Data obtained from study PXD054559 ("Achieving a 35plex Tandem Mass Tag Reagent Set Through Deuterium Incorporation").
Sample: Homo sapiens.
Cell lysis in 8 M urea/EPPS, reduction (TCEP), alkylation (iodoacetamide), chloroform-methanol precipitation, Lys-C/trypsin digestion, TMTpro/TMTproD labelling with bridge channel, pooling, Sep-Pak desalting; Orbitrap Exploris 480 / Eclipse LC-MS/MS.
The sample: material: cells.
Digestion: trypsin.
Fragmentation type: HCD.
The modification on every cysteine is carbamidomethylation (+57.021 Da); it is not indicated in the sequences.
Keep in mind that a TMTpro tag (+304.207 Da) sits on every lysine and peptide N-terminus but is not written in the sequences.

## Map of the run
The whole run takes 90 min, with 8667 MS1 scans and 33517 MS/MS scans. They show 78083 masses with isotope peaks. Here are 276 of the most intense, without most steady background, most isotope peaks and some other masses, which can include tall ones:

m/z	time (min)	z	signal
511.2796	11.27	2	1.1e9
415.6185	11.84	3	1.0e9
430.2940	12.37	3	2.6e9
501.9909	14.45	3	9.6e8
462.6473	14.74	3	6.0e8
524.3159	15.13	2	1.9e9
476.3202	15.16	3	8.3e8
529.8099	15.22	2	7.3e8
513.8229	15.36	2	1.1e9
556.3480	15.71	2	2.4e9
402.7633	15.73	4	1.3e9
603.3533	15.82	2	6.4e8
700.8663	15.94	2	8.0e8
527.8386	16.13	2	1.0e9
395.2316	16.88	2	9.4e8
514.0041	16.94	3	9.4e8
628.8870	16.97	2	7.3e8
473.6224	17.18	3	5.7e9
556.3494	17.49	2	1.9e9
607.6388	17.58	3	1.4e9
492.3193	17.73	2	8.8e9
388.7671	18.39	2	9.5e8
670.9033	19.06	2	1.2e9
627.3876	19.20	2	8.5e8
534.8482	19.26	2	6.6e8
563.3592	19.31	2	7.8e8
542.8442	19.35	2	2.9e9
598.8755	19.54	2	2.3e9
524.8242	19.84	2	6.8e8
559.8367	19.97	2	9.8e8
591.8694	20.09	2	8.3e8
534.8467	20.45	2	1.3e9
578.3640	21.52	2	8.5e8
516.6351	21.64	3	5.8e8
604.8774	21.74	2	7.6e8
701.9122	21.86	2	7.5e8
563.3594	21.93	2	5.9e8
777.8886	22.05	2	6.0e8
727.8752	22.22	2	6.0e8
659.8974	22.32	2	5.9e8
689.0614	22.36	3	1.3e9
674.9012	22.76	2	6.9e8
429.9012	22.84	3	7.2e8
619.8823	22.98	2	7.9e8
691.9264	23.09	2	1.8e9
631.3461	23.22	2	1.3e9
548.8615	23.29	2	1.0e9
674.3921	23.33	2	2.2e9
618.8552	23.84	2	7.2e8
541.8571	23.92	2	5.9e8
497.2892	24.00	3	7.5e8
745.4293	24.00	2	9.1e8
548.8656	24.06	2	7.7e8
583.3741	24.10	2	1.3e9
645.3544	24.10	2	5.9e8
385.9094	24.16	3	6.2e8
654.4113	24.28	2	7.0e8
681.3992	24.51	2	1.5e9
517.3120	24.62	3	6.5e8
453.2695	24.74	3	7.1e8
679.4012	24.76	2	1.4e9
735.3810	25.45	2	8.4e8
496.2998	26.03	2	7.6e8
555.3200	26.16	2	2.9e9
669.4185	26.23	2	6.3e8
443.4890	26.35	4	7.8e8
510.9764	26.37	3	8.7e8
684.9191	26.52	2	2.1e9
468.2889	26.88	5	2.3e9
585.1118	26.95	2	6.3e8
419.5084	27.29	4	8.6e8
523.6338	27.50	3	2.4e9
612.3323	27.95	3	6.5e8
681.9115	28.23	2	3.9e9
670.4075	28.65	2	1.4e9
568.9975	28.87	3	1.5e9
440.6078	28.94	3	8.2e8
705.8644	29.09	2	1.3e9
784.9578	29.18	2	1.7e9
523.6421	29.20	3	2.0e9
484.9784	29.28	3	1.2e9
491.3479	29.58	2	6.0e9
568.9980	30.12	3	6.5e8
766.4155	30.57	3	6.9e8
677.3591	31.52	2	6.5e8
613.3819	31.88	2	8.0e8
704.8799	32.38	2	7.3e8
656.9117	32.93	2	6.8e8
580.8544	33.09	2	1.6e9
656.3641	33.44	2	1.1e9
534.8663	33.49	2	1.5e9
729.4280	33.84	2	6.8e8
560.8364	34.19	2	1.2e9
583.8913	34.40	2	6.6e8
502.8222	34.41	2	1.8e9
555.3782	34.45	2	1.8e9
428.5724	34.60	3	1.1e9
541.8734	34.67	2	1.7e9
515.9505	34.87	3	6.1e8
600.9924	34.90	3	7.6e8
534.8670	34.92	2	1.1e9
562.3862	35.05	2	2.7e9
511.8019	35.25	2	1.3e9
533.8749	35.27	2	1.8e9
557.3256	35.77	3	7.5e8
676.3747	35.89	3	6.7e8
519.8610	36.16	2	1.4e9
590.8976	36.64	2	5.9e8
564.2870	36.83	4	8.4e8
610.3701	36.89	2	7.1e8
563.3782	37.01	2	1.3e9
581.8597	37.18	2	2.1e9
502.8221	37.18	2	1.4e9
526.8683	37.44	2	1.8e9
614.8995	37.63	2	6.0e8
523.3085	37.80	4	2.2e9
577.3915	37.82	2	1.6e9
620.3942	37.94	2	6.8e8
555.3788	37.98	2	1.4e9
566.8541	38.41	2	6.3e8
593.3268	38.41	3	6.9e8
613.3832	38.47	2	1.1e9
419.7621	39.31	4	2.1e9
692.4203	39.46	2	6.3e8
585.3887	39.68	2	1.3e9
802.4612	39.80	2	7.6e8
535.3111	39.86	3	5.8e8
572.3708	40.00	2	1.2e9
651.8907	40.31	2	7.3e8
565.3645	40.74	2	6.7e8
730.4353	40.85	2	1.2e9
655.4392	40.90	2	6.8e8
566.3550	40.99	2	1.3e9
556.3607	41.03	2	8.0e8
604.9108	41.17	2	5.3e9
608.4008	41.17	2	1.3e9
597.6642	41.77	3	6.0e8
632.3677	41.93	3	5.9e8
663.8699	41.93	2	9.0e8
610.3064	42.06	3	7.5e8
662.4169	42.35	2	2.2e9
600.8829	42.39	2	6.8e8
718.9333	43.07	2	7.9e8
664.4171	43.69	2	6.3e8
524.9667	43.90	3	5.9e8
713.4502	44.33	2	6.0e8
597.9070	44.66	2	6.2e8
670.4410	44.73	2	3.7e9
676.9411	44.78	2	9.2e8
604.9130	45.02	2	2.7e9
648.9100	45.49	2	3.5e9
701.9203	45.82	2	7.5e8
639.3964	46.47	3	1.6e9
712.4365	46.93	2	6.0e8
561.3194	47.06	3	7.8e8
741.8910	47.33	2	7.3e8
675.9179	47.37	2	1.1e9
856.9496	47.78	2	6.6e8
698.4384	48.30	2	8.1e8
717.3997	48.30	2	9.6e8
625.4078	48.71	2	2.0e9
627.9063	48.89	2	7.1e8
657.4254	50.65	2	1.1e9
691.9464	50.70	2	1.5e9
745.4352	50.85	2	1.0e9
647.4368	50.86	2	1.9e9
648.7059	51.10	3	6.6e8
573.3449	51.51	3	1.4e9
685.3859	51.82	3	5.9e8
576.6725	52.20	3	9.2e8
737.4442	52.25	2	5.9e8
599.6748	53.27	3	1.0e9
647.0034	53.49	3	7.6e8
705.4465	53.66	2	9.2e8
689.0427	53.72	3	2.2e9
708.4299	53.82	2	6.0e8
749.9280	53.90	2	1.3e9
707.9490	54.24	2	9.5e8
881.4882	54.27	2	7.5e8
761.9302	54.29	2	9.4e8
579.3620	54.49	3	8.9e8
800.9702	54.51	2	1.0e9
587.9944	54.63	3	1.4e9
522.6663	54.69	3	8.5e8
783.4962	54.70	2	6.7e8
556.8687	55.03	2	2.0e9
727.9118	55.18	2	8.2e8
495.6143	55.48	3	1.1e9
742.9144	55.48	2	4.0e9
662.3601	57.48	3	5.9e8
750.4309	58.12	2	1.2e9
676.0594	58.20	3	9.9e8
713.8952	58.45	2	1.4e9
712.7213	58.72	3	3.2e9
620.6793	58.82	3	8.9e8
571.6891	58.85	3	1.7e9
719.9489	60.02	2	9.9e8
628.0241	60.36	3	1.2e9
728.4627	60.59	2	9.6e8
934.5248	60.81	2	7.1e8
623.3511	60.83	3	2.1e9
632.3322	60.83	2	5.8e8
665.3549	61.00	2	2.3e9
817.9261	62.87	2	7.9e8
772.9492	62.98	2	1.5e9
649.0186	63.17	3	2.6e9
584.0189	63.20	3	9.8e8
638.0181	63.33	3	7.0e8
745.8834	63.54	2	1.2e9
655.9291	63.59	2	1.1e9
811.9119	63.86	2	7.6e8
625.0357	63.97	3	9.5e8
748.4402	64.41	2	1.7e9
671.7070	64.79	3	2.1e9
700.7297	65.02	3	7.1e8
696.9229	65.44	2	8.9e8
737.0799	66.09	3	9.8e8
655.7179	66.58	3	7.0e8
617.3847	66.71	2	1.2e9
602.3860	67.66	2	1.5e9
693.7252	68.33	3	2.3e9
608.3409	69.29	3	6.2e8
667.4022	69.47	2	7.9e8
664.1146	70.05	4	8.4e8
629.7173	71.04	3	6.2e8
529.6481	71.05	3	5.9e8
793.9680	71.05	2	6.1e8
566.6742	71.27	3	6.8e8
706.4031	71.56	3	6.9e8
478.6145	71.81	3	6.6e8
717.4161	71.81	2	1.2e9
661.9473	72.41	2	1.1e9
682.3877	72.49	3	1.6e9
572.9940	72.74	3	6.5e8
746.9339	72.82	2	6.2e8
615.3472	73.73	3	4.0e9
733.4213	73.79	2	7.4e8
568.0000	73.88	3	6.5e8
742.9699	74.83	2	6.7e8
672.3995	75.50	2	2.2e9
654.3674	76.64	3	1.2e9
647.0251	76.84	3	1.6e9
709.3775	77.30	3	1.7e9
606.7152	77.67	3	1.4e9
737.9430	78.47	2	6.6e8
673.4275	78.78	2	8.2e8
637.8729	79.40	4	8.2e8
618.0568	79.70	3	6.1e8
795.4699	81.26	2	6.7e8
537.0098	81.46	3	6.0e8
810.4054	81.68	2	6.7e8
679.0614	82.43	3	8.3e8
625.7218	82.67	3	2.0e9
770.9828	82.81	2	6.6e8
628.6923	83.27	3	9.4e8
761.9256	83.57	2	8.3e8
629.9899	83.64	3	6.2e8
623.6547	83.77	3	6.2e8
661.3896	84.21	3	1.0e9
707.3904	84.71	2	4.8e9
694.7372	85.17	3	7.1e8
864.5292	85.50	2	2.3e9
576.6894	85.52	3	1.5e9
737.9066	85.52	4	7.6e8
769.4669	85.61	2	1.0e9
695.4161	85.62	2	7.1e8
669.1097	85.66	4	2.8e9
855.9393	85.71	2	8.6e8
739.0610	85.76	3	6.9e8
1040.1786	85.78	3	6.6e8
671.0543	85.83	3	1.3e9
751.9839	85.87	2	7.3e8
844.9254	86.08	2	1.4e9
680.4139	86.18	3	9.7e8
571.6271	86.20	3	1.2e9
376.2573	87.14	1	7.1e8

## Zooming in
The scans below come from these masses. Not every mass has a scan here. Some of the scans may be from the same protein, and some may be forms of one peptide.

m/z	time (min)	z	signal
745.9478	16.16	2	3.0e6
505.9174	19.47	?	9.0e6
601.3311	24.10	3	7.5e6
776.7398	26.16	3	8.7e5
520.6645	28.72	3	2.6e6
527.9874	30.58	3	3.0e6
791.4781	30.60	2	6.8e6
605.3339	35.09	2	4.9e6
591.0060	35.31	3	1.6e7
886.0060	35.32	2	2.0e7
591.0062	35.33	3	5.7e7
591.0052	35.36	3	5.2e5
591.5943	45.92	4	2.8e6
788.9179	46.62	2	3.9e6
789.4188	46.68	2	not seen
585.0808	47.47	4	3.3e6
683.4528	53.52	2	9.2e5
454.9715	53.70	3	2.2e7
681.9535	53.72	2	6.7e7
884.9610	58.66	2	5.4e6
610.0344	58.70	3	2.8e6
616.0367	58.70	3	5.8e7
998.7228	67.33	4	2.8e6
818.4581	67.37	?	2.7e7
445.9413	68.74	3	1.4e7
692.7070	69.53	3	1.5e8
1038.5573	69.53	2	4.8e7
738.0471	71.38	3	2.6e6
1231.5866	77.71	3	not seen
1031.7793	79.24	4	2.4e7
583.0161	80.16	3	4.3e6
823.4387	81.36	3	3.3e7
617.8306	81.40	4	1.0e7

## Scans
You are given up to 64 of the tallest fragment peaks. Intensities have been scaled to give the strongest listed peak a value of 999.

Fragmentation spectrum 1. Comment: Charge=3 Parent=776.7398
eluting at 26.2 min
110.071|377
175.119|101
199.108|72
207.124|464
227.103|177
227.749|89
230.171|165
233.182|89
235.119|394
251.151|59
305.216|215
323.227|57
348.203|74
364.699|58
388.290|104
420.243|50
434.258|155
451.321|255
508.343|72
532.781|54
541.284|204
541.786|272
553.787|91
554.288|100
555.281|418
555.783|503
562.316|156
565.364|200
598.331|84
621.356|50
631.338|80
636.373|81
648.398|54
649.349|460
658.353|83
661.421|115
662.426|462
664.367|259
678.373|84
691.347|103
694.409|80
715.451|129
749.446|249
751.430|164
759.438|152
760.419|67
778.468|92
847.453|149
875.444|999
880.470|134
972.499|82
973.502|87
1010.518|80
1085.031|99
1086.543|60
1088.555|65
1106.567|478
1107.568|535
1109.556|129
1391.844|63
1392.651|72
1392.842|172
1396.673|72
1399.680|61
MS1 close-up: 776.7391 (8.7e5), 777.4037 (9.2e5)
Marked peaks: 451.321 = y1 +K, 508.343 = y2 +G, 565.364 = y3 +G, 694.409 = y4 +E, 751.430 = y5 +G, 880.470 = y6 +E, 1106.567 = y8 +PE, 553.787 = y8++, 434.258 = b1 +E, 562.316 = b2 +Q, 649.349 = b3 +S, 875.444 = b5 +PE, 972.499 = b6 +P, 1109.556 = b7 +H, 555.281 = b7++, 1088.555 = y8-H2O, 631.338 = b3-H2O, 621.356 = a3, 847.453 = a5, 348.203 = int(PHL), 110.071 = immonium H, 305.216 = tag ion, 554.288 = y8++ 13C, 555.783 = b7++ 13C, 973.502 = b6 13C, 1107.568 = y8 13C
Interpretation: EQSPEPHLPEEGEGGK, near certain, 99%
Protein: Zinc finger protein 691 (ZNF691, Q5VV52)

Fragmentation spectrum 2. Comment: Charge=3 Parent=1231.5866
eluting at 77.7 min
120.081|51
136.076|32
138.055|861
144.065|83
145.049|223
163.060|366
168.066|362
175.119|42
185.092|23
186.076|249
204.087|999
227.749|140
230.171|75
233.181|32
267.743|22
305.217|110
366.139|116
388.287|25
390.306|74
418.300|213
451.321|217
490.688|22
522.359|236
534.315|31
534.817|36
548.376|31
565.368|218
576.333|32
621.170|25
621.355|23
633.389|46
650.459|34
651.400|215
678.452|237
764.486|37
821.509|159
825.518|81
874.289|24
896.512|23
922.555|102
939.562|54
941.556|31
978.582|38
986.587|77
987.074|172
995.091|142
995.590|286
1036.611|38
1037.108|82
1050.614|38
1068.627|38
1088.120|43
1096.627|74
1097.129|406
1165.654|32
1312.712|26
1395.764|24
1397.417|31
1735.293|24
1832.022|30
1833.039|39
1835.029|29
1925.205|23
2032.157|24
Marked peaks: 451.321 = y1 +K, 522.359 = y2 +A, 651.400 = y3 +E, 764.486 = y4 +I, 821.509 = y5 +G, 922.555 = y6 +T, 1050.614 = y7 +Q, 418.300 = b1 +I, 565.368 = b2 +F, 678.452 = b3 +I, 825.518 = b4 +F, 939.562 = b5 +N, 633.389 = y3-H2O, 390.306 = a1, 650.459 = a3, 138.055 = HexNAc fragment oxonium, 144.065 = HexNAc fragment oxonium, 168.066 = HexNAc-2H2O oxonium, 186.076 = HexNAc-H2O oxonium, 204.087 = HexNAc oxonium, 366.139 = HexHexNAc oxonium, 995.091 = Y0++, 1096.627 = Y1++, 120.081 = immonium F, 305.217 = tag ion, 995.590 = Y0++ 13C, 1097.129 = Y1++ 13C
Interpretation: IFIFN(HexNAc2Hex8)QTGIEAK isolated at M+1, very likely, 90%
Protein: Thioredoxin domain-containing protein 15 (TXNDC15, Q96J42)

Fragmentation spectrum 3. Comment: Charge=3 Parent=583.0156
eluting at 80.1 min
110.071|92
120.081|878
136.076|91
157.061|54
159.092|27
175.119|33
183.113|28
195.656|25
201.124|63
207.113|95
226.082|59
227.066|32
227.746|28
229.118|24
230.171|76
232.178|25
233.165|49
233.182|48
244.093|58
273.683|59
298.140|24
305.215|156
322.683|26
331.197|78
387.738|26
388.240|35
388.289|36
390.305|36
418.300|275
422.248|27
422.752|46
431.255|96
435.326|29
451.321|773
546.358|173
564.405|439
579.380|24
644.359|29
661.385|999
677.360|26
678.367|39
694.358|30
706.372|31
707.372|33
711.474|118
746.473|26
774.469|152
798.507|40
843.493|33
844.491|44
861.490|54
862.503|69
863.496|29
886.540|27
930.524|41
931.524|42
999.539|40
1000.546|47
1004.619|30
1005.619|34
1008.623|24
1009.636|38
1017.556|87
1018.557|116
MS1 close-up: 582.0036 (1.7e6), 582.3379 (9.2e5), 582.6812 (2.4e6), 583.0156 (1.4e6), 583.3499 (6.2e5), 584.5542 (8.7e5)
Marked peaks: 451.321 = y1 +K, 564.405 = y2 +L, 711.474 = y3 +F, 798.507 = y4 +S, 418.300 = b1 +L, 546.358 = b2 +Q, 661.385 = b3 +D, 774.469 = b4 +L, 644.359 = b3-NH3, 843.493 = b5-H2O, 930.524 = b6-H2O, 1017.556 = b7-H2O, 390.305 = a1, 746.473 = a4, 183.113 = int(LS-H2O), 201.124 = int(LS), 229.118 = int(DL), 244.093 = int(QD), 120.081 = immonium F, 305.215 = tag ion, 844.491 = b5-H2O 13C, 931.524 = b6-H2O 13C, 1018.557 = b7-H2O 13C
Interpretation: LQDLSSSFLK isolated at M+1, near certain, 99%
Protein: Nucleolar protein 9 (NOP9, Q86U38)

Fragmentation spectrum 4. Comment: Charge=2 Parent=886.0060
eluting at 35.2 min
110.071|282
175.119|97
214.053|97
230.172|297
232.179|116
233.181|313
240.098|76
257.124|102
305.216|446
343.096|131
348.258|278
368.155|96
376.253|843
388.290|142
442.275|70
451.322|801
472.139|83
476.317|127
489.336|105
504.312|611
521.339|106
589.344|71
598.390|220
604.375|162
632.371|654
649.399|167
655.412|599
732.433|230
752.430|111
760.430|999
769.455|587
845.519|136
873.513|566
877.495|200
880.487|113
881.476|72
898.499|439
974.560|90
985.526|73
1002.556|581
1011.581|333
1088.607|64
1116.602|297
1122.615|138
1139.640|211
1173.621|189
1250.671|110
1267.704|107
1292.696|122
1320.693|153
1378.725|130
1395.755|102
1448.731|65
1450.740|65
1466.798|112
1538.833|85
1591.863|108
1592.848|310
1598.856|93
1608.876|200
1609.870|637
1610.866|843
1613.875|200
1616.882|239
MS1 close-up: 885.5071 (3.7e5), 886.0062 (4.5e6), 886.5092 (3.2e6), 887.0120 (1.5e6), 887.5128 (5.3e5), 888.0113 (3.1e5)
Marked peaks: 451.322 = y1 +K, 598.390 = y2 +F, 655.412 = y3 +G, 769.455 = y4 +N, 898.499 = y5 +E, 1011.581 = y6 +L, 1139.640 = y7 +Q, 1267.704 = y8 +Q, 1395.755 = y9 +Q, 376.253 = b1 +A, 504.312 = b2 +Q, 632.371 = b3 +Q, 760.430 = b4 +Q, 873.513 = b5 +L, 1002.556 = b6 +E, 1116.602 = b7 +N, 1173.621 = b8 +G, 1320.693 = b9 +F, 752.430 = y4-NH3, 880.487 = y5-H2O, 881.476 = y5-NH3, 1122.615 = y7-NH3, 1250.671 = y8-NH3, 1378.725 = y9-NH3, 985.526 = b6-NH3, 348.258 = a1, 476.317 = a2, 604.375 = a3, 732.433 = a4, 845.519 = a5, 974.560 = a6, 1088.607 = a7, 1292.696 = a9, 877.495 = precursor-NH3++, 257.124 = int(QQ), 305.216 = tag ion
Interpretation: AQQQLENGFK, near certain, 99%
Protein: Cdc42-interacting protein 4 (TRIP10, Q15642)

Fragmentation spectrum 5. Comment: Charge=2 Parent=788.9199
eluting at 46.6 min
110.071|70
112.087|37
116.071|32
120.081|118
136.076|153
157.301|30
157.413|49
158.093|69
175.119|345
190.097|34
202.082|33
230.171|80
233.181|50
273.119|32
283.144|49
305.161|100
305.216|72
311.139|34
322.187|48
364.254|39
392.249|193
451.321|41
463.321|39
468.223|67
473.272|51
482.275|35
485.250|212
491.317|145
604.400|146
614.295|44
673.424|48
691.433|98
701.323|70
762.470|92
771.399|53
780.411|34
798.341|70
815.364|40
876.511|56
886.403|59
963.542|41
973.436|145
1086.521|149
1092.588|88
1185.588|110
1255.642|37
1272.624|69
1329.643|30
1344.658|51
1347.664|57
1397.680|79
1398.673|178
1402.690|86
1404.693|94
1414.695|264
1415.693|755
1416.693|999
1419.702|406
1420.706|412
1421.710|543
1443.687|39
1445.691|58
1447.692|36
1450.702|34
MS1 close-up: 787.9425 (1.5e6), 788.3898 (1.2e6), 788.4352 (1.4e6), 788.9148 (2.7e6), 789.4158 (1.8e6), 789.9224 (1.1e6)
Marked peaks: 175.119 = y1 +R, 322.187 = y2 +F, 485.250 = y3 +Y, 614.295 = y4 +E, 701.323 = y5 +S, 815.364 = y6 +N, 886.403 = y7 +A, 973.436 = y8 +S, 1086.521 = y9 +L, 1185.588 = y10 +V, 392.249 = b1 +S, 491.317 = b2 +V, 604.400 = b3 +L, 691.433 = b4 +S, 762.470 = b5 +A, 876.511 = b6 +N, 963.542 = b7 +S, 1092.588 = b8 +E, 1255.642 = b9 +Y, 158.093 = y1-NH3, 305.161 = y2-NH3, 468.223 = y3-NH3, 798.341 = y6-NH3, 673.424 = b4-H2O, 364.254 = a1, 463.321 = a2, 780.411 = precursor-NH3++, 273.119 = int(SAN), 112.087 = immonium R-NH3, 120.081 = immonium F, 136.076 = immonium Y, 305.216 = tag ion
Interpretation: SVLSANSEYFR, near certain, 99%
Protein: Zinc finger and BTB domain-containing protein 11 (ZBTB11, O95625)

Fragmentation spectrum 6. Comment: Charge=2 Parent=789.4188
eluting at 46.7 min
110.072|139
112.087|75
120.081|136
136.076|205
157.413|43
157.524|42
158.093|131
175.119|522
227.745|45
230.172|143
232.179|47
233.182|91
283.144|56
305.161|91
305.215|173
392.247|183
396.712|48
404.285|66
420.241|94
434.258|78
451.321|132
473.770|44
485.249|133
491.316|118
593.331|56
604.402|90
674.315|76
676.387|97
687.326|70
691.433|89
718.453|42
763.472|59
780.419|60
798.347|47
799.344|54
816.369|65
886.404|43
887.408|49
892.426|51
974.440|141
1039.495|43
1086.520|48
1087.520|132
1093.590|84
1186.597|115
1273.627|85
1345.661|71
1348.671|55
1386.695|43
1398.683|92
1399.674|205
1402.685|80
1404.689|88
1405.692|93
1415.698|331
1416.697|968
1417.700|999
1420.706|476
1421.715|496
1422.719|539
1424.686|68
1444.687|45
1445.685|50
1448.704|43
Marked peaks: 175.119 = y1 +R, 485.249 = y3 +YF, 886.404 = y7, 1086.520 = y9 +LS, 392.247 = b1 +S, 491.316 = b2 +V, 604.402 = b3 +L, 691.433 = b4 +S, 158.093 = y1-NH3, 305.161 = y2-NH3, 798.347 = y6-NH3, 112.087 = immonium R-NH3, 120.081 = immonium F, 136.076 = immonium Y, 305.215 = tag ion, 799.344 = y6-NH3 13C, 887.408 = y7 13C, 1087.520 = y9 13C
Interpretation: SVLSANSEYFR isolated at M+1, near certain, 99%
Protein: Zinc finger and BTB domain-containing protein 11 (ZBTB11, O95625)

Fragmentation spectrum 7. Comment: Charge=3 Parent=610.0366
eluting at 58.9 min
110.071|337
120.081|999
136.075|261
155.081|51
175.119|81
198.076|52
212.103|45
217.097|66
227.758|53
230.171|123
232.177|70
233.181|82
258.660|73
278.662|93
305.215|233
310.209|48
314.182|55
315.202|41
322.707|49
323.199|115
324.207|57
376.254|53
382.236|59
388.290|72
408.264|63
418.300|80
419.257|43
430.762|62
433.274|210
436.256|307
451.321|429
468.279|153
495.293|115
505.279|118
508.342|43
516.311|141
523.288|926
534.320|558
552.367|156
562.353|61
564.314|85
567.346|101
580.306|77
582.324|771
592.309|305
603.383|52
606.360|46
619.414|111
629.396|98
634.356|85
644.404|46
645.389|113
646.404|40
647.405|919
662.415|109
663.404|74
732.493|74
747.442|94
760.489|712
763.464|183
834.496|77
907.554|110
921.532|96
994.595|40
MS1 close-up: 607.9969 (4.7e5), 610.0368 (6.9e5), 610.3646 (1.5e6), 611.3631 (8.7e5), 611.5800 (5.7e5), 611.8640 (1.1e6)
Marked peaks: 451.321 = y1 +K, 552.367 = y2 +T, 763.464 = y4 +T(-h2o)Q, 382.236 = y4++, 834.496 = y5 +A, 921.532 = y6 +S, 433.274 = b1 +Q, 534.320 = b2 +T, 647.405 = b3 +L, 760.489 = b4 +L, 907.554 = b5 +F, 994.595 = b6 +S, 662.415 = y3-H2O, 663.404 = y3-NH3, 516.311 = b2-H2O, 629.396 = b3-H2O, 619.414 = a3, 732.493 = a4, 155.081 = int(AT(-h2o)), 212.103 = int(T(-h2o)Q), 120.081 = immonium F, 305.215 = tag ion
Interpretation: QTLLFSAT(-h2o)QTK, toss-up, 45%; QTLLFSATQT(-h2o)K, long shot, 10%
The site of the modification is ambiguous.
Protein: Probable ATP-dependent RNA helicase DDX10 (DDX10, Q13206), if the peptide is right

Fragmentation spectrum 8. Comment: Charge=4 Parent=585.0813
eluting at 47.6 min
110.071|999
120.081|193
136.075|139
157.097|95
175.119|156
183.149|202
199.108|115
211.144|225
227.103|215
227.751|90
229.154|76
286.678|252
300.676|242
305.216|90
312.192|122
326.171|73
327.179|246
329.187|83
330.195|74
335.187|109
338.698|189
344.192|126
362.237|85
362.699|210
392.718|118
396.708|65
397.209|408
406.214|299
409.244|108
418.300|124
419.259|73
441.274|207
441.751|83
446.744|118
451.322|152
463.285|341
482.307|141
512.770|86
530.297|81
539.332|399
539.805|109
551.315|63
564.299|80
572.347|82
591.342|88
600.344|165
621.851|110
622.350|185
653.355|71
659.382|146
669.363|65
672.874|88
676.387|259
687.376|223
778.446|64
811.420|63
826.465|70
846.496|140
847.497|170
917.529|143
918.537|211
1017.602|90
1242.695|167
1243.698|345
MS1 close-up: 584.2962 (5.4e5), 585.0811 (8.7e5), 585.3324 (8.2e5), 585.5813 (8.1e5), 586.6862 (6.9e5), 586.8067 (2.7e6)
Marked peaks: 229.154 = y2 +PL, 482.307 = y4 +PR, 539.332 = y5 +G, 676.387 = y6 +H, 338.698 = y6++, 846.496 = y8 +GL, 917.529 = y9 +A, 1242.695 = y12 +PEV, 621.851 = y12++, 362.237 = b1 +G, 463.285 = b2 +T, 600.344 = b3 +H, 300.676 = b3++, 687.376 = b4 +S, 344.192 = b4++, 392.718 = b5++ +P, 211.144 = y2-H2O, 669.363 = b4-H2O, 335.187 = b4-H2O++, 572.347 = a3, 659.382 = a4, 199.108 = int(TP), 227.103 = int(PE), 312.192 = int(PLT), 326.171 = int(PEV), 397.209 = int(PEVA), 409.244 = int(PPLT), 110.071 = immonium H, 305.216 = tag ion
Interpretation: GTHSPPLTPEVAGLHGPRPL, near certain, 99%
Protein: Calpain-15 (CAPN15, O75808)

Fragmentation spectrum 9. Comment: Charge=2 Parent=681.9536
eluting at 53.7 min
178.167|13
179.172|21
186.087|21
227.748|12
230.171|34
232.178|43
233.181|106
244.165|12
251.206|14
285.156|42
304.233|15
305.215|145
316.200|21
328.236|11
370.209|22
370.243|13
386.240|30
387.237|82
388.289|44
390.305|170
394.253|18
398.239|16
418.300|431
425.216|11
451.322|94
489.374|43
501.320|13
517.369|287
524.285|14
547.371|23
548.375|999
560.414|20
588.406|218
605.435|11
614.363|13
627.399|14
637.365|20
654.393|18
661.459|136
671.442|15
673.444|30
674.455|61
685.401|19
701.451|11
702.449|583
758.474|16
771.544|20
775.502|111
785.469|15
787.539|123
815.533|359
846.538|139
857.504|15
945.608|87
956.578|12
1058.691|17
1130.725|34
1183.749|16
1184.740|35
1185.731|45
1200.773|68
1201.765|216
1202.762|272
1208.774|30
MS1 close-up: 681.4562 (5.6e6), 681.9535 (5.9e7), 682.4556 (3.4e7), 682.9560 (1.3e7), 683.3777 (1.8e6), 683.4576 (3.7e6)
Marked peaks: 451.322 = y1 +K, 548.375 = y2 +P, 661.459 = y3 +L, 775.502 = y4 +N, 846.538 = y5 +A, 945.608 = y6 +V, 418.300 = b1 +L, 517.369 = b2 +V, 588.406 = b3 +A, 702.449 = b4 +N, 815.533 = b5 +L, 758.474 = y4-NH3, 390.305 = a1, 489.374 = a2, 560.414 = a3, 674.455 = a4, 787.539 = a5, 673.444 = precursor-NH3++, 186.087 = int(AN), 285.156 = int(VAN), 398.239 = int(VANL), 305.215 = tag ion
Interpretation: LVANLPK, near certain, 99%
Protein: Kit ligand (KITLG, P21583)

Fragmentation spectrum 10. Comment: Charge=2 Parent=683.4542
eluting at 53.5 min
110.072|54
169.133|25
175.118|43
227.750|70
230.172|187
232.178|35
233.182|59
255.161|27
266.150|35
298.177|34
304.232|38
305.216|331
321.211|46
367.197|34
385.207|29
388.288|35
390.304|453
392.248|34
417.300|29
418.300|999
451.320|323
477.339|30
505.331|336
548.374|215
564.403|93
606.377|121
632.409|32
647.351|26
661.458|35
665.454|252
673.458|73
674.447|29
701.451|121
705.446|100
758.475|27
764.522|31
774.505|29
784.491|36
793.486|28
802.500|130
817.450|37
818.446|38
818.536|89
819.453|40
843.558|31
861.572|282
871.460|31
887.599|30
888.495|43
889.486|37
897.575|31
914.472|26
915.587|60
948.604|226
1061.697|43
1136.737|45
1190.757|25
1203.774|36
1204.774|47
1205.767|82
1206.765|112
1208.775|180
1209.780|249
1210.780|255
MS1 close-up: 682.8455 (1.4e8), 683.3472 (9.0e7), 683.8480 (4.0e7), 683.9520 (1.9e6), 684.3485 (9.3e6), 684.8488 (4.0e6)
Marked peaks: 451.320 = y1 +K, 564.403 = y2 +I, 665.454 = y3 +T, 764.522 = y4 +V, 861.572 = y5 +P, 948.604 = y6 +S, 418.300 = b1 +L, 505.331 = b2 +S, 701.451 = b4 +PV, 802.500 = b5 +T, 915.587 = b6 +I, 843.558 = y5-H2O, 784.491 = b5-H2O, 897.575 = b6-H2O, 390.304 = a1, 477.339 = a2, 673.458 = a4, 774.505 = a5, 674.447 = precursor-H2O++, 298.177 = int(PVT), 385.207 = int(SPVT), 305.216 = tag ion
Interpretation: LSPVTIK, very likely, 85%; ISPVTLK, long shot, 10%
The sequence fits with Ile and with Leu.
Protein: Cadherin-2 (CDH2, P19022) (or a close relative)

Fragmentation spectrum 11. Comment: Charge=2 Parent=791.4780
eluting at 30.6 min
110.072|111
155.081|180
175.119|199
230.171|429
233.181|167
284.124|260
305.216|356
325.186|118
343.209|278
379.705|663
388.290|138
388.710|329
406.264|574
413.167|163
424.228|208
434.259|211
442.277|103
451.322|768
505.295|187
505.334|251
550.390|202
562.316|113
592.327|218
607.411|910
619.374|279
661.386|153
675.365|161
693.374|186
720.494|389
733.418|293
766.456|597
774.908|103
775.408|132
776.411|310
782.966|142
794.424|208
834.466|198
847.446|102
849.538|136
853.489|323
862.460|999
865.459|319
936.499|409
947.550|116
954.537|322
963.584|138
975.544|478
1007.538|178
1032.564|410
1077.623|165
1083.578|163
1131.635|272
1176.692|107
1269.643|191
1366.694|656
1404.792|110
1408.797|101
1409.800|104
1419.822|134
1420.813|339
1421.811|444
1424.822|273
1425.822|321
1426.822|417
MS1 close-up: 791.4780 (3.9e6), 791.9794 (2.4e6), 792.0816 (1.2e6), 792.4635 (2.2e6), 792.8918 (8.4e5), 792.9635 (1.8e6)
Marked peaks: 451.322 = y1 +K, 550.390 = y2 +V, 607.411 = y3 +G, 720.494 = y4 +I, 849.538 = y5 +E, 963.584 = y6 +N, 1077.623 = y7 +N, 1176.692 = y8 +V, 406.264 = b1 +T, 505.334 = b2 +V, 619.374 = b3 +N, 733.418 = b4 +N, 862.460 = b5 +E, 975.544 = b6 +I, 1032.564 = b7 +G, 1131.635 = b8 +V, 834.466 = a5, 947.550 = a6, 782.966 = precursor-NH3++, 305.216 = tag ion
Interpretation: TVNNEIGVK, near certain, 99%
Protein: Cysteine desulfurase (NFS1, Q9Y697)

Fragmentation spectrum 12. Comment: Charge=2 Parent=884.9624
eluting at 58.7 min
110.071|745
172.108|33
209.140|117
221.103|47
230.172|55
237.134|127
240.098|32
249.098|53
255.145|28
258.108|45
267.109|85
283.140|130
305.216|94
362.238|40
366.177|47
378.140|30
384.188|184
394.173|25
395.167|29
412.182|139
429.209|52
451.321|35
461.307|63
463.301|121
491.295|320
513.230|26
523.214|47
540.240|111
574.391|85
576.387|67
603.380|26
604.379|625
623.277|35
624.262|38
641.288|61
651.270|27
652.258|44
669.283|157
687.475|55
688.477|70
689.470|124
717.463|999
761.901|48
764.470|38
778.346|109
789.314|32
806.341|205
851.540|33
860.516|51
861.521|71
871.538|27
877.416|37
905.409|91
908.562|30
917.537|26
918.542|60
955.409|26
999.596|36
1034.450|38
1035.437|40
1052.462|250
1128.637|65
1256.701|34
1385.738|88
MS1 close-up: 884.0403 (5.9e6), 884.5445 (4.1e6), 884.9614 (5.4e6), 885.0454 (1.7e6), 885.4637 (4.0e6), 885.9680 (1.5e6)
Marked peaks: 384.188 = y3 +HVE, 513.230 = y4 +E, 641.288 = y5 +Q, 955.409 = y8 +GQE, 1052.462 = y9 +P, 491.295 = b1 +W, 604.379 = b2 +L, 717.463 = b3 +I, 871.538 = b5 +PG, 999.596 = b6 +Q, 1128.637 = b7 +E, 1256.701 = b8 +Q, 1385.738 = b9 +E, 761.901 = b10++ +H, 366.177 = y3-H2O, 623.277 = y5-H2O, 624.262 = y5-NH3, 1034.450 = y9-H2O, 1035.437 = y9-NH3, 463.301 = a1, 576.387 = a2, 689.470 = a3, 209.140 = int(HV-CO), 237.134 = int(HV), 240.098 = int(QE-H2O), 249.098 = int(EH-H2O), 258.108 = int(QE), 267.109 = int(EH), 283.140 = int(PGQ), 395.167 = int(QEH), 412.182 = int(PGQE), 540.240 = int(PGQEQ), 669.283 = int(PGQEQE), 110.071 = immonium H, 305.216 = tag ion
Interpretation: WLIPGQEQEHVE, near certain, 99%
Protein: Thioredoxin domain-containing protein 15 (TXNDC15, Q96J42)

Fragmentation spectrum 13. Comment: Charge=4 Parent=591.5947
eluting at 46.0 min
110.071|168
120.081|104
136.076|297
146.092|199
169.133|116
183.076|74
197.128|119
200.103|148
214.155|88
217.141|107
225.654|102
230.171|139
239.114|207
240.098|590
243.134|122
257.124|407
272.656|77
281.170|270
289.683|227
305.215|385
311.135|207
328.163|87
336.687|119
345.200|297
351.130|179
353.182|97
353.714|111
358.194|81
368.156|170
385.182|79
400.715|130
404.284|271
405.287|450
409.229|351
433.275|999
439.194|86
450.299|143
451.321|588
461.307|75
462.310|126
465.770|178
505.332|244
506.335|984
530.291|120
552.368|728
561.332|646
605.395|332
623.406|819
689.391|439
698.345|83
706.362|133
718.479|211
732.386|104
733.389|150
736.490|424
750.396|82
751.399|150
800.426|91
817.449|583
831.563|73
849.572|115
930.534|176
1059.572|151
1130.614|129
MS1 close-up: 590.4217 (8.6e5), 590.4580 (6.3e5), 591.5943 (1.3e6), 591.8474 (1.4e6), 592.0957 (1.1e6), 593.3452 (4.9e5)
Marked peaks: 451.321 = y1 +K, 552.368 = y2 +T, 623.406 = y3 +A, 736.490 = y4 +L, 849.572 = y5 +L, 433.275 = b1 +Q, 561.332 = b2 +Q, 689.391 = b3 +Q, 817.449 = b4 +Q, 930.534 = b5 +I, 1059.572 = b6 +E, 1130.614 = b7 +A, 605.395 = y3-H2O, 718.479 = y4-H2O, 831.563 = y5-H2O, 800.426 = b4-NH3, 200.103 = int(AQ), 243.134 = int(IE), 257.124 = int(QQ), 328.163 = int(AQQ), 385.182 = int(QQQ), 305.215 = tag ion
Interpretation: QQQQIEAQQQLLATK, near certain, 99%
Protein: Apoptosis-stimulating of p53 protein 2 (TP53BP2, Q13625)

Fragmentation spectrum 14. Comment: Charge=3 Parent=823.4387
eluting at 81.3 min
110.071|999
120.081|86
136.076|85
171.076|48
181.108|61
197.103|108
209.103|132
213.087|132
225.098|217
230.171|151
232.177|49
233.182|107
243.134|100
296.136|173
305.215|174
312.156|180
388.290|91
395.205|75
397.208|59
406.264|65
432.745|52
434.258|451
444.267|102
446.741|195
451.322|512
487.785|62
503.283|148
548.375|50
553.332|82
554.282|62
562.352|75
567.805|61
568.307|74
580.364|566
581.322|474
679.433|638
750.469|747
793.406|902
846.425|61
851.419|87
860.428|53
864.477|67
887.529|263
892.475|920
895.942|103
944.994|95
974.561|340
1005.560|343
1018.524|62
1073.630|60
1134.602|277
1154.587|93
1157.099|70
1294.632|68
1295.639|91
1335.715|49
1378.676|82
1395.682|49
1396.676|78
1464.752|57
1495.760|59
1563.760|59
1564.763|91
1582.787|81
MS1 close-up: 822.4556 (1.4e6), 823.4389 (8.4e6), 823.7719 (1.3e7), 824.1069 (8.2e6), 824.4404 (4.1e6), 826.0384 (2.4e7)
Marked peaks: 451.322 = y1 +K, 580.364 = y2 +E, 679.433 = y3 +V, 750.469 = y4 +A, 887.529 = y5 +H, 444.267 = y5++, 974.561 = y6 +S, 487.785 = y6++, 1073.630 = y7 +V, 434.258 = b1 +E, 581.322 = b2 +F, 793.406 = b4 +PD, 892.475 = b5 +V, 1005.560 = b6 +L, 1134.602 = b7 +E, 1294.632 = b8 +C, 1395.682 = b9 +T, 562.352 = y2-H2O, 1563.760 = b11-H2O, 406.264 = a1, 553.332 = a2, 864.477 = a5, 181.108 = int(HA-CO), 197.103 = int(SH-CO), 209.103 = int(HA), 213.087 = int(PD), 225.098 = int(SH), 243.134 = int(LE), 296.136 = int(SHA), 312.156 = int(PDV), 395.205 = int(VSHA), 554.282 = int(PDVLE), 110.071 = immonium H, 120.081 = immonium F, 305.215 = tag ion, 1295.639 = b8 13C, 1396.676 = b9 13C, 1564.763 = b11-H2O 13C
Interpretation: EFPDVLECTVSHAVEK, near certain, 99%
Protein: Glutamate--cysteine ligase regulatory subunit (GCLM, P48507)

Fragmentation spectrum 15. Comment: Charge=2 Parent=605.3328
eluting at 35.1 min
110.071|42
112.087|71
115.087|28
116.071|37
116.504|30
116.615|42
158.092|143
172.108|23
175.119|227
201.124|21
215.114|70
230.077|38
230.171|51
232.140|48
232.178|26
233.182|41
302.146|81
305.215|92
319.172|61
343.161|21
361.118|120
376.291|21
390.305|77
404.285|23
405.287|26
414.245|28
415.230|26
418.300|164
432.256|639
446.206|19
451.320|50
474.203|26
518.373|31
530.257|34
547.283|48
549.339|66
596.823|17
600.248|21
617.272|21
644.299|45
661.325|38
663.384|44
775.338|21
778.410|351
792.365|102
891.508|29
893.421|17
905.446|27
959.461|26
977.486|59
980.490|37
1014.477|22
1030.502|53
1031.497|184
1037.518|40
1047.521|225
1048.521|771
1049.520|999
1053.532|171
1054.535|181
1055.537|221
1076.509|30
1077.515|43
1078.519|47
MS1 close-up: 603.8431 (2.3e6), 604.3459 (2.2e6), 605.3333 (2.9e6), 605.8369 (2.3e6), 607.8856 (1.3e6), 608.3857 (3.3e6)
Marked peaks: 175.119 = y1 +R, 232.140 = y2 +G, 319.172 = y3 +S, 432.256 = y4 +L, 547.283 = y5 +D, 661.325 = y6 +N, 792.365 = y7 +M, 418.300 = b1 +I, 549.339 = b2 +M, 663.384 = b3 +N, 778.410 = b4 +D, 158.092 = y1-NH3, 215.114 = y2-NH3, 302.146 = y3-NH3, 414.245 = y4-H2O, 415.230 = y4-NH3, 530.257 = y5-NH3, 644.299 = y6-NH3, 775.338 = y7-NH3, 390.305 = a1, 596.823 = precursor-NH3++, 343.161 = int(NDL), 361.118 = int(MND), 474.203 = int(MNDL), 112.087 = immonium R-NH3, 305.215 = tag ion
Interpretation: IMNDLSGR, near certain, 99%
Protein: Receptor expression-enhancing protein 6 (REEP6, Q96HR9)

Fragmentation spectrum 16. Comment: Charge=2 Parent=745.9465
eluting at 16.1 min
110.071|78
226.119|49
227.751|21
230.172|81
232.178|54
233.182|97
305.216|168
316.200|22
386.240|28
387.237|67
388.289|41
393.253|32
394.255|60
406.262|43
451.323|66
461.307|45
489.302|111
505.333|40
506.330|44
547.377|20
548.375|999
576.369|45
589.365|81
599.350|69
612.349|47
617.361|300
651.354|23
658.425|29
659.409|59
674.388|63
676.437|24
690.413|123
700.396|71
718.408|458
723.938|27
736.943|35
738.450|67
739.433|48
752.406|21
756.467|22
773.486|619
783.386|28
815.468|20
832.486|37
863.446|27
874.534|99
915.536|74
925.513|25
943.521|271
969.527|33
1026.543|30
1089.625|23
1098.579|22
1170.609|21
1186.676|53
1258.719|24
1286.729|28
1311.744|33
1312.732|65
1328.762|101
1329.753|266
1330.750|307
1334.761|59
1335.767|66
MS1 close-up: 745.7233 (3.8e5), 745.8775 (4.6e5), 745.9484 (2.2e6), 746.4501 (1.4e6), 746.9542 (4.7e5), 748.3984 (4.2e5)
Marked peaks: 451.323 = y1 +K, 548.375 = y2 +P, 676.437 = y3 +Q, 773.486 = y4 +P, 874.534 = y5 +T, 1089.625 = y7 +SQ, 489.302 = b2 +PS, 617.361 = b3 +Q, 718.408 = b4 +T, 815.468 = b5 +P, 943.521 = b6 +Q, 658.425 = y3-H2O, 659.409 = y3-NH3, 756.467 = y4-NH3, 599.350 = b3-H2O, 700.396 = b4-H2O, 925.513 = b6-H2O, 461.307 = a2, 589.365 = a3, 690.413 = a4, 736.943 = precursor-H2O++, 226.119 = int(PQ), 305.216 = tag ion
Interpretation: PSQTPQPK, near certain, 99%
Protein: Receptor expression-enhancing protein 6 (REEP6, Q96HR9)

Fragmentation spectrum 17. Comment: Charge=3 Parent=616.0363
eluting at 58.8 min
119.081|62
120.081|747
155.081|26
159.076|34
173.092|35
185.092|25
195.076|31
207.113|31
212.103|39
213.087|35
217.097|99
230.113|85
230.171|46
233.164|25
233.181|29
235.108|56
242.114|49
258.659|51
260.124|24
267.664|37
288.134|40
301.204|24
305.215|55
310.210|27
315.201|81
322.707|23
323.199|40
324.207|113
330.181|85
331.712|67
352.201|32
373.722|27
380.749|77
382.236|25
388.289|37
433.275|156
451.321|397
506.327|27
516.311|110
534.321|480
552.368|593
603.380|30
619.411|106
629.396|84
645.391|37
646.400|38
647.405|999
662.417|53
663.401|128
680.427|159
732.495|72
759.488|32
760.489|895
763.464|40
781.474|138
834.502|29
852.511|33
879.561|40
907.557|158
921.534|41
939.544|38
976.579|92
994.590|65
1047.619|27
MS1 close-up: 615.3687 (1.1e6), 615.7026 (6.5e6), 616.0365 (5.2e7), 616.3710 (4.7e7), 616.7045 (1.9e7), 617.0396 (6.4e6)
Marked peaks: 451.321 = y1 +K, 552.368 = y2 +T, 680.427 = y3 +Q, 781.474 = y4 +T, 852.511 = y5 +A, 939.544 = y6 +S, 433.275 = b1 +Q, 534.321 = b2 +T, 647.405 = b3 +L, 760.489 = b4 +L, 907.557 = b5 +F, 994.590 = b6 +S, 662.417 = y3-H2O, 663.401 = y3-NH3, 331.712 = y3-H2O++, 763.464 = y4-H2O, 382.236 = y4-H2O++, 834.502 = y5-H2O, 921.534 = y6-H2O, 516.311 = b2-H2O, 629.396 = b3-H2O, 976.579 = b6-H2O, 1047.619 = b7-H2O, 506.327 = a2, 619.411 = a3, 732.495 = a4, 879.561 = a5, 155.081 = int(AT-H2O), 159.076 = int(SA), 173.092 = int(AT), 207.113 = int(FS-CO), 212.103 = int(TQ-H2O), 217.097 = int(FS-H2O), 230.113 = int(TQ), 235.108 = int(FS), 242.114 = int(SAT-H2O), 260.124 = int(SAT), 120.081 = immonium F, 305.215 = tag ion
Interpretation: QTLLFSATQTK, near certain, 99%
Protein: Probable ATP-dependent RNA helicase DDX10 (DDX10, Q13206)

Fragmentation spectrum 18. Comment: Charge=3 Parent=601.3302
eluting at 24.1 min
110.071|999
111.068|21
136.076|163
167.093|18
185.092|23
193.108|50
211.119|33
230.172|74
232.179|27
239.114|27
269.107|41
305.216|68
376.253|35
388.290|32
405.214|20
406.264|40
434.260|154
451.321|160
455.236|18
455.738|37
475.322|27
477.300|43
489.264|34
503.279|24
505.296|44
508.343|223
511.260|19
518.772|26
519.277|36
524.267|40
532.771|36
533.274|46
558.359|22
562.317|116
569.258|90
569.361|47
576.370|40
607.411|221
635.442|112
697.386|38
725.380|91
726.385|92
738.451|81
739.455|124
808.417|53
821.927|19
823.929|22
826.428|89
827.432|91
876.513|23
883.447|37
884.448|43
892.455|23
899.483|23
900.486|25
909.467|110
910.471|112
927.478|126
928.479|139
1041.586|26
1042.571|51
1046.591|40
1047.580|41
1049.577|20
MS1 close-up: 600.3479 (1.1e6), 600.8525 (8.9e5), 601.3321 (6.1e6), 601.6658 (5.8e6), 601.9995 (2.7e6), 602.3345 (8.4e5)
Marked peaks: 451.321 = y1 +K, 508.343 = y2 +G, 607.411 = y3 +V, 738.451 = y4 +M, 434.260 = b1 +E, 505.296 = b2 +A, 562.317 = b3 +G, 725.380 = b4 +Y, 826.428 = b5 +T, 927.478 = b6 +T, 532.771 = b7++ +H, 808.417 = b5-H2O, 909.467 = b6-H2O, 406.264 = a1, 477.300 = a2, 697.386 = a4, 899.483 = a6, 211.119 = int(TH-CO), 239.114 = int(TH), 269.107 = int(HM), 110.071 = immonium H, 136.076 = immonium Y, 305.216 = tag ion, 533.274 = b7++ 13C, 827.432 = b5 13C, 900.486 = a6 13C, 910.471 = b6-H2O 13C, 928.479 = b6 13C
Interpretation: EAGYTTHMVGK, near certain, 99%
Protein: Arylsulfatase B (ARSB, P15848)

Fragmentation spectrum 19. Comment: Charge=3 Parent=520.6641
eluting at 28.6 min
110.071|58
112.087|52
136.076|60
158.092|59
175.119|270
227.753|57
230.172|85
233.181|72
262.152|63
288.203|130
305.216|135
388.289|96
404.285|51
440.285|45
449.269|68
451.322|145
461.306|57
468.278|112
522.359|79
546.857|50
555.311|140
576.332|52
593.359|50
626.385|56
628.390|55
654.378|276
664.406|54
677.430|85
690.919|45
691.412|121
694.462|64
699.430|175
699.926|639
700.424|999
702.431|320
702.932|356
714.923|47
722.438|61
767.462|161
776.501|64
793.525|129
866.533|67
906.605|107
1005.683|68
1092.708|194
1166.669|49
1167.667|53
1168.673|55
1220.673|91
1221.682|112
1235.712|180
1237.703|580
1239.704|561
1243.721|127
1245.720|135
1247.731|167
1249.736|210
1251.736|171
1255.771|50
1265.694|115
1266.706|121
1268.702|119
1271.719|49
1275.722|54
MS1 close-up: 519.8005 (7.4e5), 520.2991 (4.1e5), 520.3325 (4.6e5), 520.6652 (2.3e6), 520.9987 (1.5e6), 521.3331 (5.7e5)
Marked peaks: 175.119 = y1 +R, 262.152 = y2 +S, 694.462 = y3 +K, 793.525 = y4 +V, 906.605 = y5 +I, 1005.683 = y6 +V, 1092.708 = y7 +S, 546.857 = y7++, 468.278 = b1 +Y, 555.311 = b2 +S, 654.378 = b3 +V, 767.462 = b4 +I, 866.533 = b5 +V, 158.092 = y1-NH3, 677.430 = y3-NH3, 776.501 = y4-NH3, 440.285 = a1, 626.385 = a3, 112.087 = immonium R-NH3, 136.076 = immonium Y, 305.216 = tag ion
Interpretation: YSVIVKSR, near certain, 99%
Protein: Glutamate--cysteine ligase regulatory subunit (GCLM, P48507)

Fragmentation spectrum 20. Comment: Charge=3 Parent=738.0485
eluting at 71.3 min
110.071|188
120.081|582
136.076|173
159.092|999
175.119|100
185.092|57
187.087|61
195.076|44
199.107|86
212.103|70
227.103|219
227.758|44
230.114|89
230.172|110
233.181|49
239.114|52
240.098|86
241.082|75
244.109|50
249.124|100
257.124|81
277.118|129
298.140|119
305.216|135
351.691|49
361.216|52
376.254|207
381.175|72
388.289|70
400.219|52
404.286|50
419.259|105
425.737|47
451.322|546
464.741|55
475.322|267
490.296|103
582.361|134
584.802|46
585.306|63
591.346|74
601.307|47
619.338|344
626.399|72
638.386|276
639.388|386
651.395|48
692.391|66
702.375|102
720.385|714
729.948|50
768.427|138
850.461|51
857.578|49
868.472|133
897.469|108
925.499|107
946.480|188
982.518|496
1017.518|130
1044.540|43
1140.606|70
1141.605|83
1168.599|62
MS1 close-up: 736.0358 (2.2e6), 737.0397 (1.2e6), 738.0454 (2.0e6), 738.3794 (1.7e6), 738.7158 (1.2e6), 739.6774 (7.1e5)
Marked peaks: 451.322 = y1 +K, 582.361 = y2 +M, 639.388 = y3 +G, 768.427 = y4 +E, 897.469 = y5 +E, 1044.540 = y6 +F, 376.254 = b1 +A, 475.322 = b2 +V, 638.386 = b3 +Y, 868.472 = b5 +TE, 925.499 = b6 +G, 982.518 = b7 +G, 1168.599 = b8 +W, 850.461 = b5-H2O, 1140.606 = a8, 244.109 = int(GW), 249.124 = int(FE-CO), 277.118 = int(FE), 120.081 = immonium F, 136.076 = immonium Y, 159.092 = immonium W, 305.216 = tag ion, 1141.605 = a8 13C
Interpretation: AVYTEGGWFEEGMK, near certain, 99%
Protein: Lethal(3)malignant brain tumor-like protein 2 (L3MBTL2, Q969R5)

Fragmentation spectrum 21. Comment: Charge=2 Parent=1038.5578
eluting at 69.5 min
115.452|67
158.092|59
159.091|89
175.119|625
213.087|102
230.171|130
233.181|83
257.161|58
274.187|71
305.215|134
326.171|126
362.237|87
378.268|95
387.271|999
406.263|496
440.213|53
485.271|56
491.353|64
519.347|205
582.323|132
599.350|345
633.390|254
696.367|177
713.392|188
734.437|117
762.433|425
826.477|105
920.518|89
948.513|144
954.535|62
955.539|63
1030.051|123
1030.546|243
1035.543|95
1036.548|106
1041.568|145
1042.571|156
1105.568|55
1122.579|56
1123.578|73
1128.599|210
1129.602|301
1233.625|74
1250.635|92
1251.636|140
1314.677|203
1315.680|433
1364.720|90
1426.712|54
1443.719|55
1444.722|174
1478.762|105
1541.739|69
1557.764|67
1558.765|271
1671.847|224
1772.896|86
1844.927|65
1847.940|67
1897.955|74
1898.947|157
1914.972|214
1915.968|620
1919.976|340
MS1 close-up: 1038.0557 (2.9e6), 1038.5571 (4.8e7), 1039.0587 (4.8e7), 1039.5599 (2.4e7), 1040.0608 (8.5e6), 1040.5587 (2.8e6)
Marked peaks: 175.119 = y1 +R, 274.187 = y2 +V, 387.271 = y3 +L, 599.350 = y5 +PD, 713.392 = y6 +N, 826.477 = y7 +I, 954.535 = y8 +Q, 1041.568 = y9 +S, 1128.599 = y10 +S, 1314.677 = y11 +W, 1443.719 = y12 +E, 1557.764 = y13 +N, 406.263 = b1 +T, 519.347 = b2 +L, 633.390 = b3 +N, 762.433 = b4 +E, 948.513 = b5 +W, 1035.543 = b6 +S, 1122.579 = b7 +S, 1250.635 = b8 +Q, 158.092 = y1-NH3, 257.161 = y2-NH3, 485.271 = y4-NH3, 582.323 = y5-NH3, 696.367 = y6-NH3, 378.268 = a1, 491.353 = a2, 734.437 = a4, 920.518 = a5, 1030.051 = precursor-NH3++, 213.087 = int(PD), 326.171 = int(PDL), 440.213 = int(INPD), 159.091 = immonium W, 305.215 = tag ion, 955.539 = y8 13C, 1030.546 = precursor-NH3++ 13C, 1036.548 = b6 13C, 1042.571 = y9 13C, 1123.578 = b7 13C, 1251.636 = b8 13C
Interpretation: TLNEWSSQINPDLVR, near certain, 99%
Protein: Glutamate--cysteine ligase regulatory subunit (GCLM, P48507)

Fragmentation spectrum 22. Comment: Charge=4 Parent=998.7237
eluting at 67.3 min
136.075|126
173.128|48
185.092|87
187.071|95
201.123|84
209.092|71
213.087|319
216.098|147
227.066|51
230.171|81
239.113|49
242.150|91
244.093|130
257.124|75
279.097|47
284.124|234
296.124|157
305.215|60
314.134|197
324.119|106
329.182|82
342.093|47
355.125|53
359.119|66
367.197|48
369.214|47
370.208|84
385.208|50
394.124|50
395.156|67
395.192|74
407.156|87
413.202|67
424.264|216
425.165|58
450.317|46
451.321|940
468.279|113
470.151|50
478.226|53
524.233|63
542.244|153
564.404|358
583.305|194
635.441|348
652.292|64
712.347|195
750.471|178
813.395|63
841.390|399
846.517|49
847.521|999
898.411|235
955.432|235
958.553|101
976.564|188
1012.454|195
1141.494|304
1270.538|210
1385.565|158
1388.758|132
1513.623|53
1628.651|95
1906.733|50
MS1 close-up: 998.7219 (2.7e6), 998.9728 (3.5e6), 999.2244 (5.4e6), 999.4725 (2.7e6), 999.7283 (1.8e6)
Marked peaks: 451.321 = y1 +K, 564.404 = y2 +I, 635.441 = y3 +A, 750.471 = y4 +D, 847.521 = y5 +P, 424.264 = y5++, 976.564 = y6 +E, 1388.758 = y10, 468.279 = b1 +Y, 583.305 = b2 +D, 712.347 = b3 +E, 841.390 = b4 +E, 898.411 = b5 +G, 955.432 = b6 +G, 1012.454 = b7 +G, 1141.494 = b8 +E, 1270.538 = b9 +E, 1385.565 = b10 +D, 1513.623 = b11 +Q, 1628.651 = b12 +D, 1906.733 = b14 +YD, 958.553 = y6-H2O, 813.395 = a4, 173.128 = int(LS-CO), 185.092 = int(PD-CO), 187.071 = int(EG), 201.123 = int(LS), 213.087 = int(PD), 216.098 = int(SQ), 242.150 = int(QL), 244.093 = int(DQ), 257.124 = int(QQ), 279.097 = int(DY), 284.124 = int(PDA), 296.124 = int(PDT-H2O), 314.134 = int(PDT), 329.182 = int(LSQ), 359.119 = int(DQD), 370.208 = int(QLQ), 394.124 = int(DYD), 407.156 = int(QDY), 413.202 = int(PDTV), 542.244 = int(PDTVE), 136.075 = immonium Y, 305.215 = tag ion
Interpretation: YDEEGGGEEDQDYDLSQLQQPDTVEPDAIK, near certain, 99%
Protein: Cadherin-2 (CDH2, P19022)

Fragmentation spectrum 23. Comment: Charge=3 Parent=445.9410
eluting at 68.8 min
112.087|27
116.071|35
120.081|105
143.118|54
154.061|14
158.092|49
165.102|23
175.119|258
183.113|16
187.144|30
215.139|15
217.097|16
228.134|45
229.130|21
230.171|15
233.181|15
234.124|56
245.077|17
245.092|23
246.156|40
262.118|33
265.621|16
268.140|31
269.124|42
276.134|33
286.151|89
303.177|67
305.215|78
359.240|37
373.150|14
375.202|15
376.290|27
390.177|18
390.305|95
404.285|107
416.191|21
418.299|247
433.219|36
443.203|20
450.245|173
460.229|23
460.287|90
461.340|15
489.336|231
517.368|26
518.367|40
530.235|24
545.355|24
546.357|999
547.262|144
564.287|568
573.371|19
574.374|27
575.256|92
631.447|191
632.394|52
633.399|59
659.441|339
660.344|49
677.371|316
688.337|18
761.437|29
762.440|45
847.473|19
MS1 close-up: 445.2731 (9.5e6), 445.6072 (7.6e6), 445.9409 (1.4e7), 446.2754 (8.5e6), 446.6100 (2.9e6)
Marked peaks: 175.119 = y1 +R, 303.177 = y2 +Q, 450.245 = y3 +F, 564.287 = y4 +N, 677.371 = y5 +I, 847.473 = y7 +GI, 418.299 = b1 +L, 489.336 = b2 +A, 546.357 = b3 +G, 659.441 = b4 +I, 158.092 = y1-NH3, 286.151 = y2-NH3, 433.219 = y3-NH3, 547.262 = y4-NH3, 660.344 = y5-NH3, 390.305 = a1, 461.340 = a2, 518.367 = a3, 631.447 = a4, 228.134 = int(IN), 234.124 = int(NF-CO), 262.118 = int(NF), 276.134 = int(FQ), 375.202 = int(INF), 390.177 = int(NFQ), 112.087 = immonium R-NH3, 120.081 = immonium F, 305.215 = tag ion
Interpretation: LAGIINFQR, near certain, 99%
Protein: 26S proteasome non-ATPase regulatory subunit 12 (PSMD12, O00232)

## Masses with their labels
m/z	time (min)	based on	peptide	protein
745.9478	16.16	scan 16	PSQTPQPK	REEP6
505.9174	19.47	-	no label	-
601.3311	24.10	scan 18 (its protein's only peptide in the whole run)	EAGYTTHMVGK	ARSB (rests on one peptide)
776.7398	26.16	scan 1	EQSPEPHLPEEGEGGK	ZNF691
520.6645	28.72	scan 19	YSVIVKSR	GCLM
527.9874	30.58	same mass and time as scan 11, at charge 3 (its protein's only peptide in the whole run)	TVNNEIGVK	NFS1 (rests on one peptide)
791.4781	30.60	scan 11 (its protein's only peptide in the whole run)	TVNNEIGVK	NFS1 (rests on one peptide)
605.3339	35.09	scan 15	IMNDLSGR	REEP6
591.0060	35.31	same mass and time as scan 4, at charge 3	AQQQLENGFK	TRIP10
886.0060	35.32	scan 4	AQQQLENGFK	TRIP10
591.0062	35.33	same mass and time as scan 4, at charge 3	AQQQLENGFK	TRIP10
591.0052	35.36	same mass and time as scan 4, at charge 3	AQQQLENGFK	TRIP10
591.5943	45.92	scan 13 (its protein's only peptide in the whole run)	QQQQIEAQQQLLATK	TP53BP2 (rests on one peptide)
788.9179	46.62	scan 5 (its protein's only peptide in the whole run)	SVLSANSEYFR	ZBTB11 (rests on one peptide)
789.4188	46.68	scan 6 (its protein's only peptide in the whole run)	SVLSANSEYFR isolated at M+1	ZBTB11 (rests on one peptide)
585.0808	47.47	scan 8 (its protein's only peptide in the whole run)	GTHSPPLTPEVAGLHGPRPL	CAPN15 (rests on one peptide)
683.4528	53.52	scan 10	LSPVTIK	CDH2 (or a close relative)
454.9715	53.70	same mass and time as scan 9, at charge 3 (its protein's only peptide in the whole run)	LVANLPK	KITLG (rests on one peptide)
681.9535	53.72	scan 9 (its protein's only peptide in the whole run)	LVANLPK	KITLG (rests on one peptide)
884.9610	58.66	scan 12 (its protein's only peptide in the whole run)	WLIPGQEQEHVE	TXNDC15 (rests on one peptide)
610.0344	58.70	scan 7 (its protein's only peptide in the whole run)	QTLLFSAT(-h2o)QTK (only a guess)	DDX10, if the peptide is right (rests on one peptide)
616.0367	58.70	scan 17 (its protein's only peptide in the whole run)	QTLLFSATQTK	DDX10 (rests on one peptide)
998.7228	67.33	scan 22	YDEEGGGEEDQDYDLSQLQQPDTVEPDAIK	CDH2
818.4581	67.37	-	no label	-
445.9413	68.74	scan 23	LAGIINFQR	PSMD12
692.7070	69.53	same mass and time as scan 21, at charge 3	TLNEWSSQINPDLVR	GCLM
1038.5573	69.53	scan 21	TLNEWSSQINPDLVR	GCLM
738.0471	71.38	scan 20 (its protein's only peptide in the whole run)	AVYTEGGWFEEGMK	L3MBTL2 (rests on one peptide)
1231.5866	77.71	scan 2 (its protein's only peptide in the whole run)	IFIFN(HexNAc2Hex8)QTGIEAK isolated at M+1	TXNDC15 (rests on one peptide)
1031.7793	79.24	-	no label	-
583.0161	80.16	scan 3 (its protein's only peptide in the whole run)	LQDLSSSFLK isolated at M+1	NOP9 (rests on one peptide)
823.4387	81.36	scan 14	EFPDVLECTVSHAVEK	GCLM
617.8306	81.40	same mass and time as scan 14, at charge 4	EFPDVLECTVSHAVEK	GCLM

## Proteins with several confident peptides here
- Scans 2 and 12: 2 peptides of Thioredoxin domain-containing protein 15 (TXNDC15, Q96J42). These scans cover residues 289-300 and 349-360 of its 360 residues.
- Scans 10 and 22: 2 peptides of Cadherin-2 (CDH2, P19022). These scans cover residues 643-649 and 773-802 of its 906 residues. 1 of the peptides could also come from a close relative.
- Scans 14, 19 and 21: 3 peptides of Glutamate--cysteine ligase regulatory subunit (GCLM, P48507). These scans cover residues 50-80 and 250-257 of its 274 residues.
- Scans 15 and 16: 2 peptides of Receptor expression-enhancing protein 6 (REEP6, Q96HR9). These scans cover residues 154-161 and 202-209 of its 211 residues.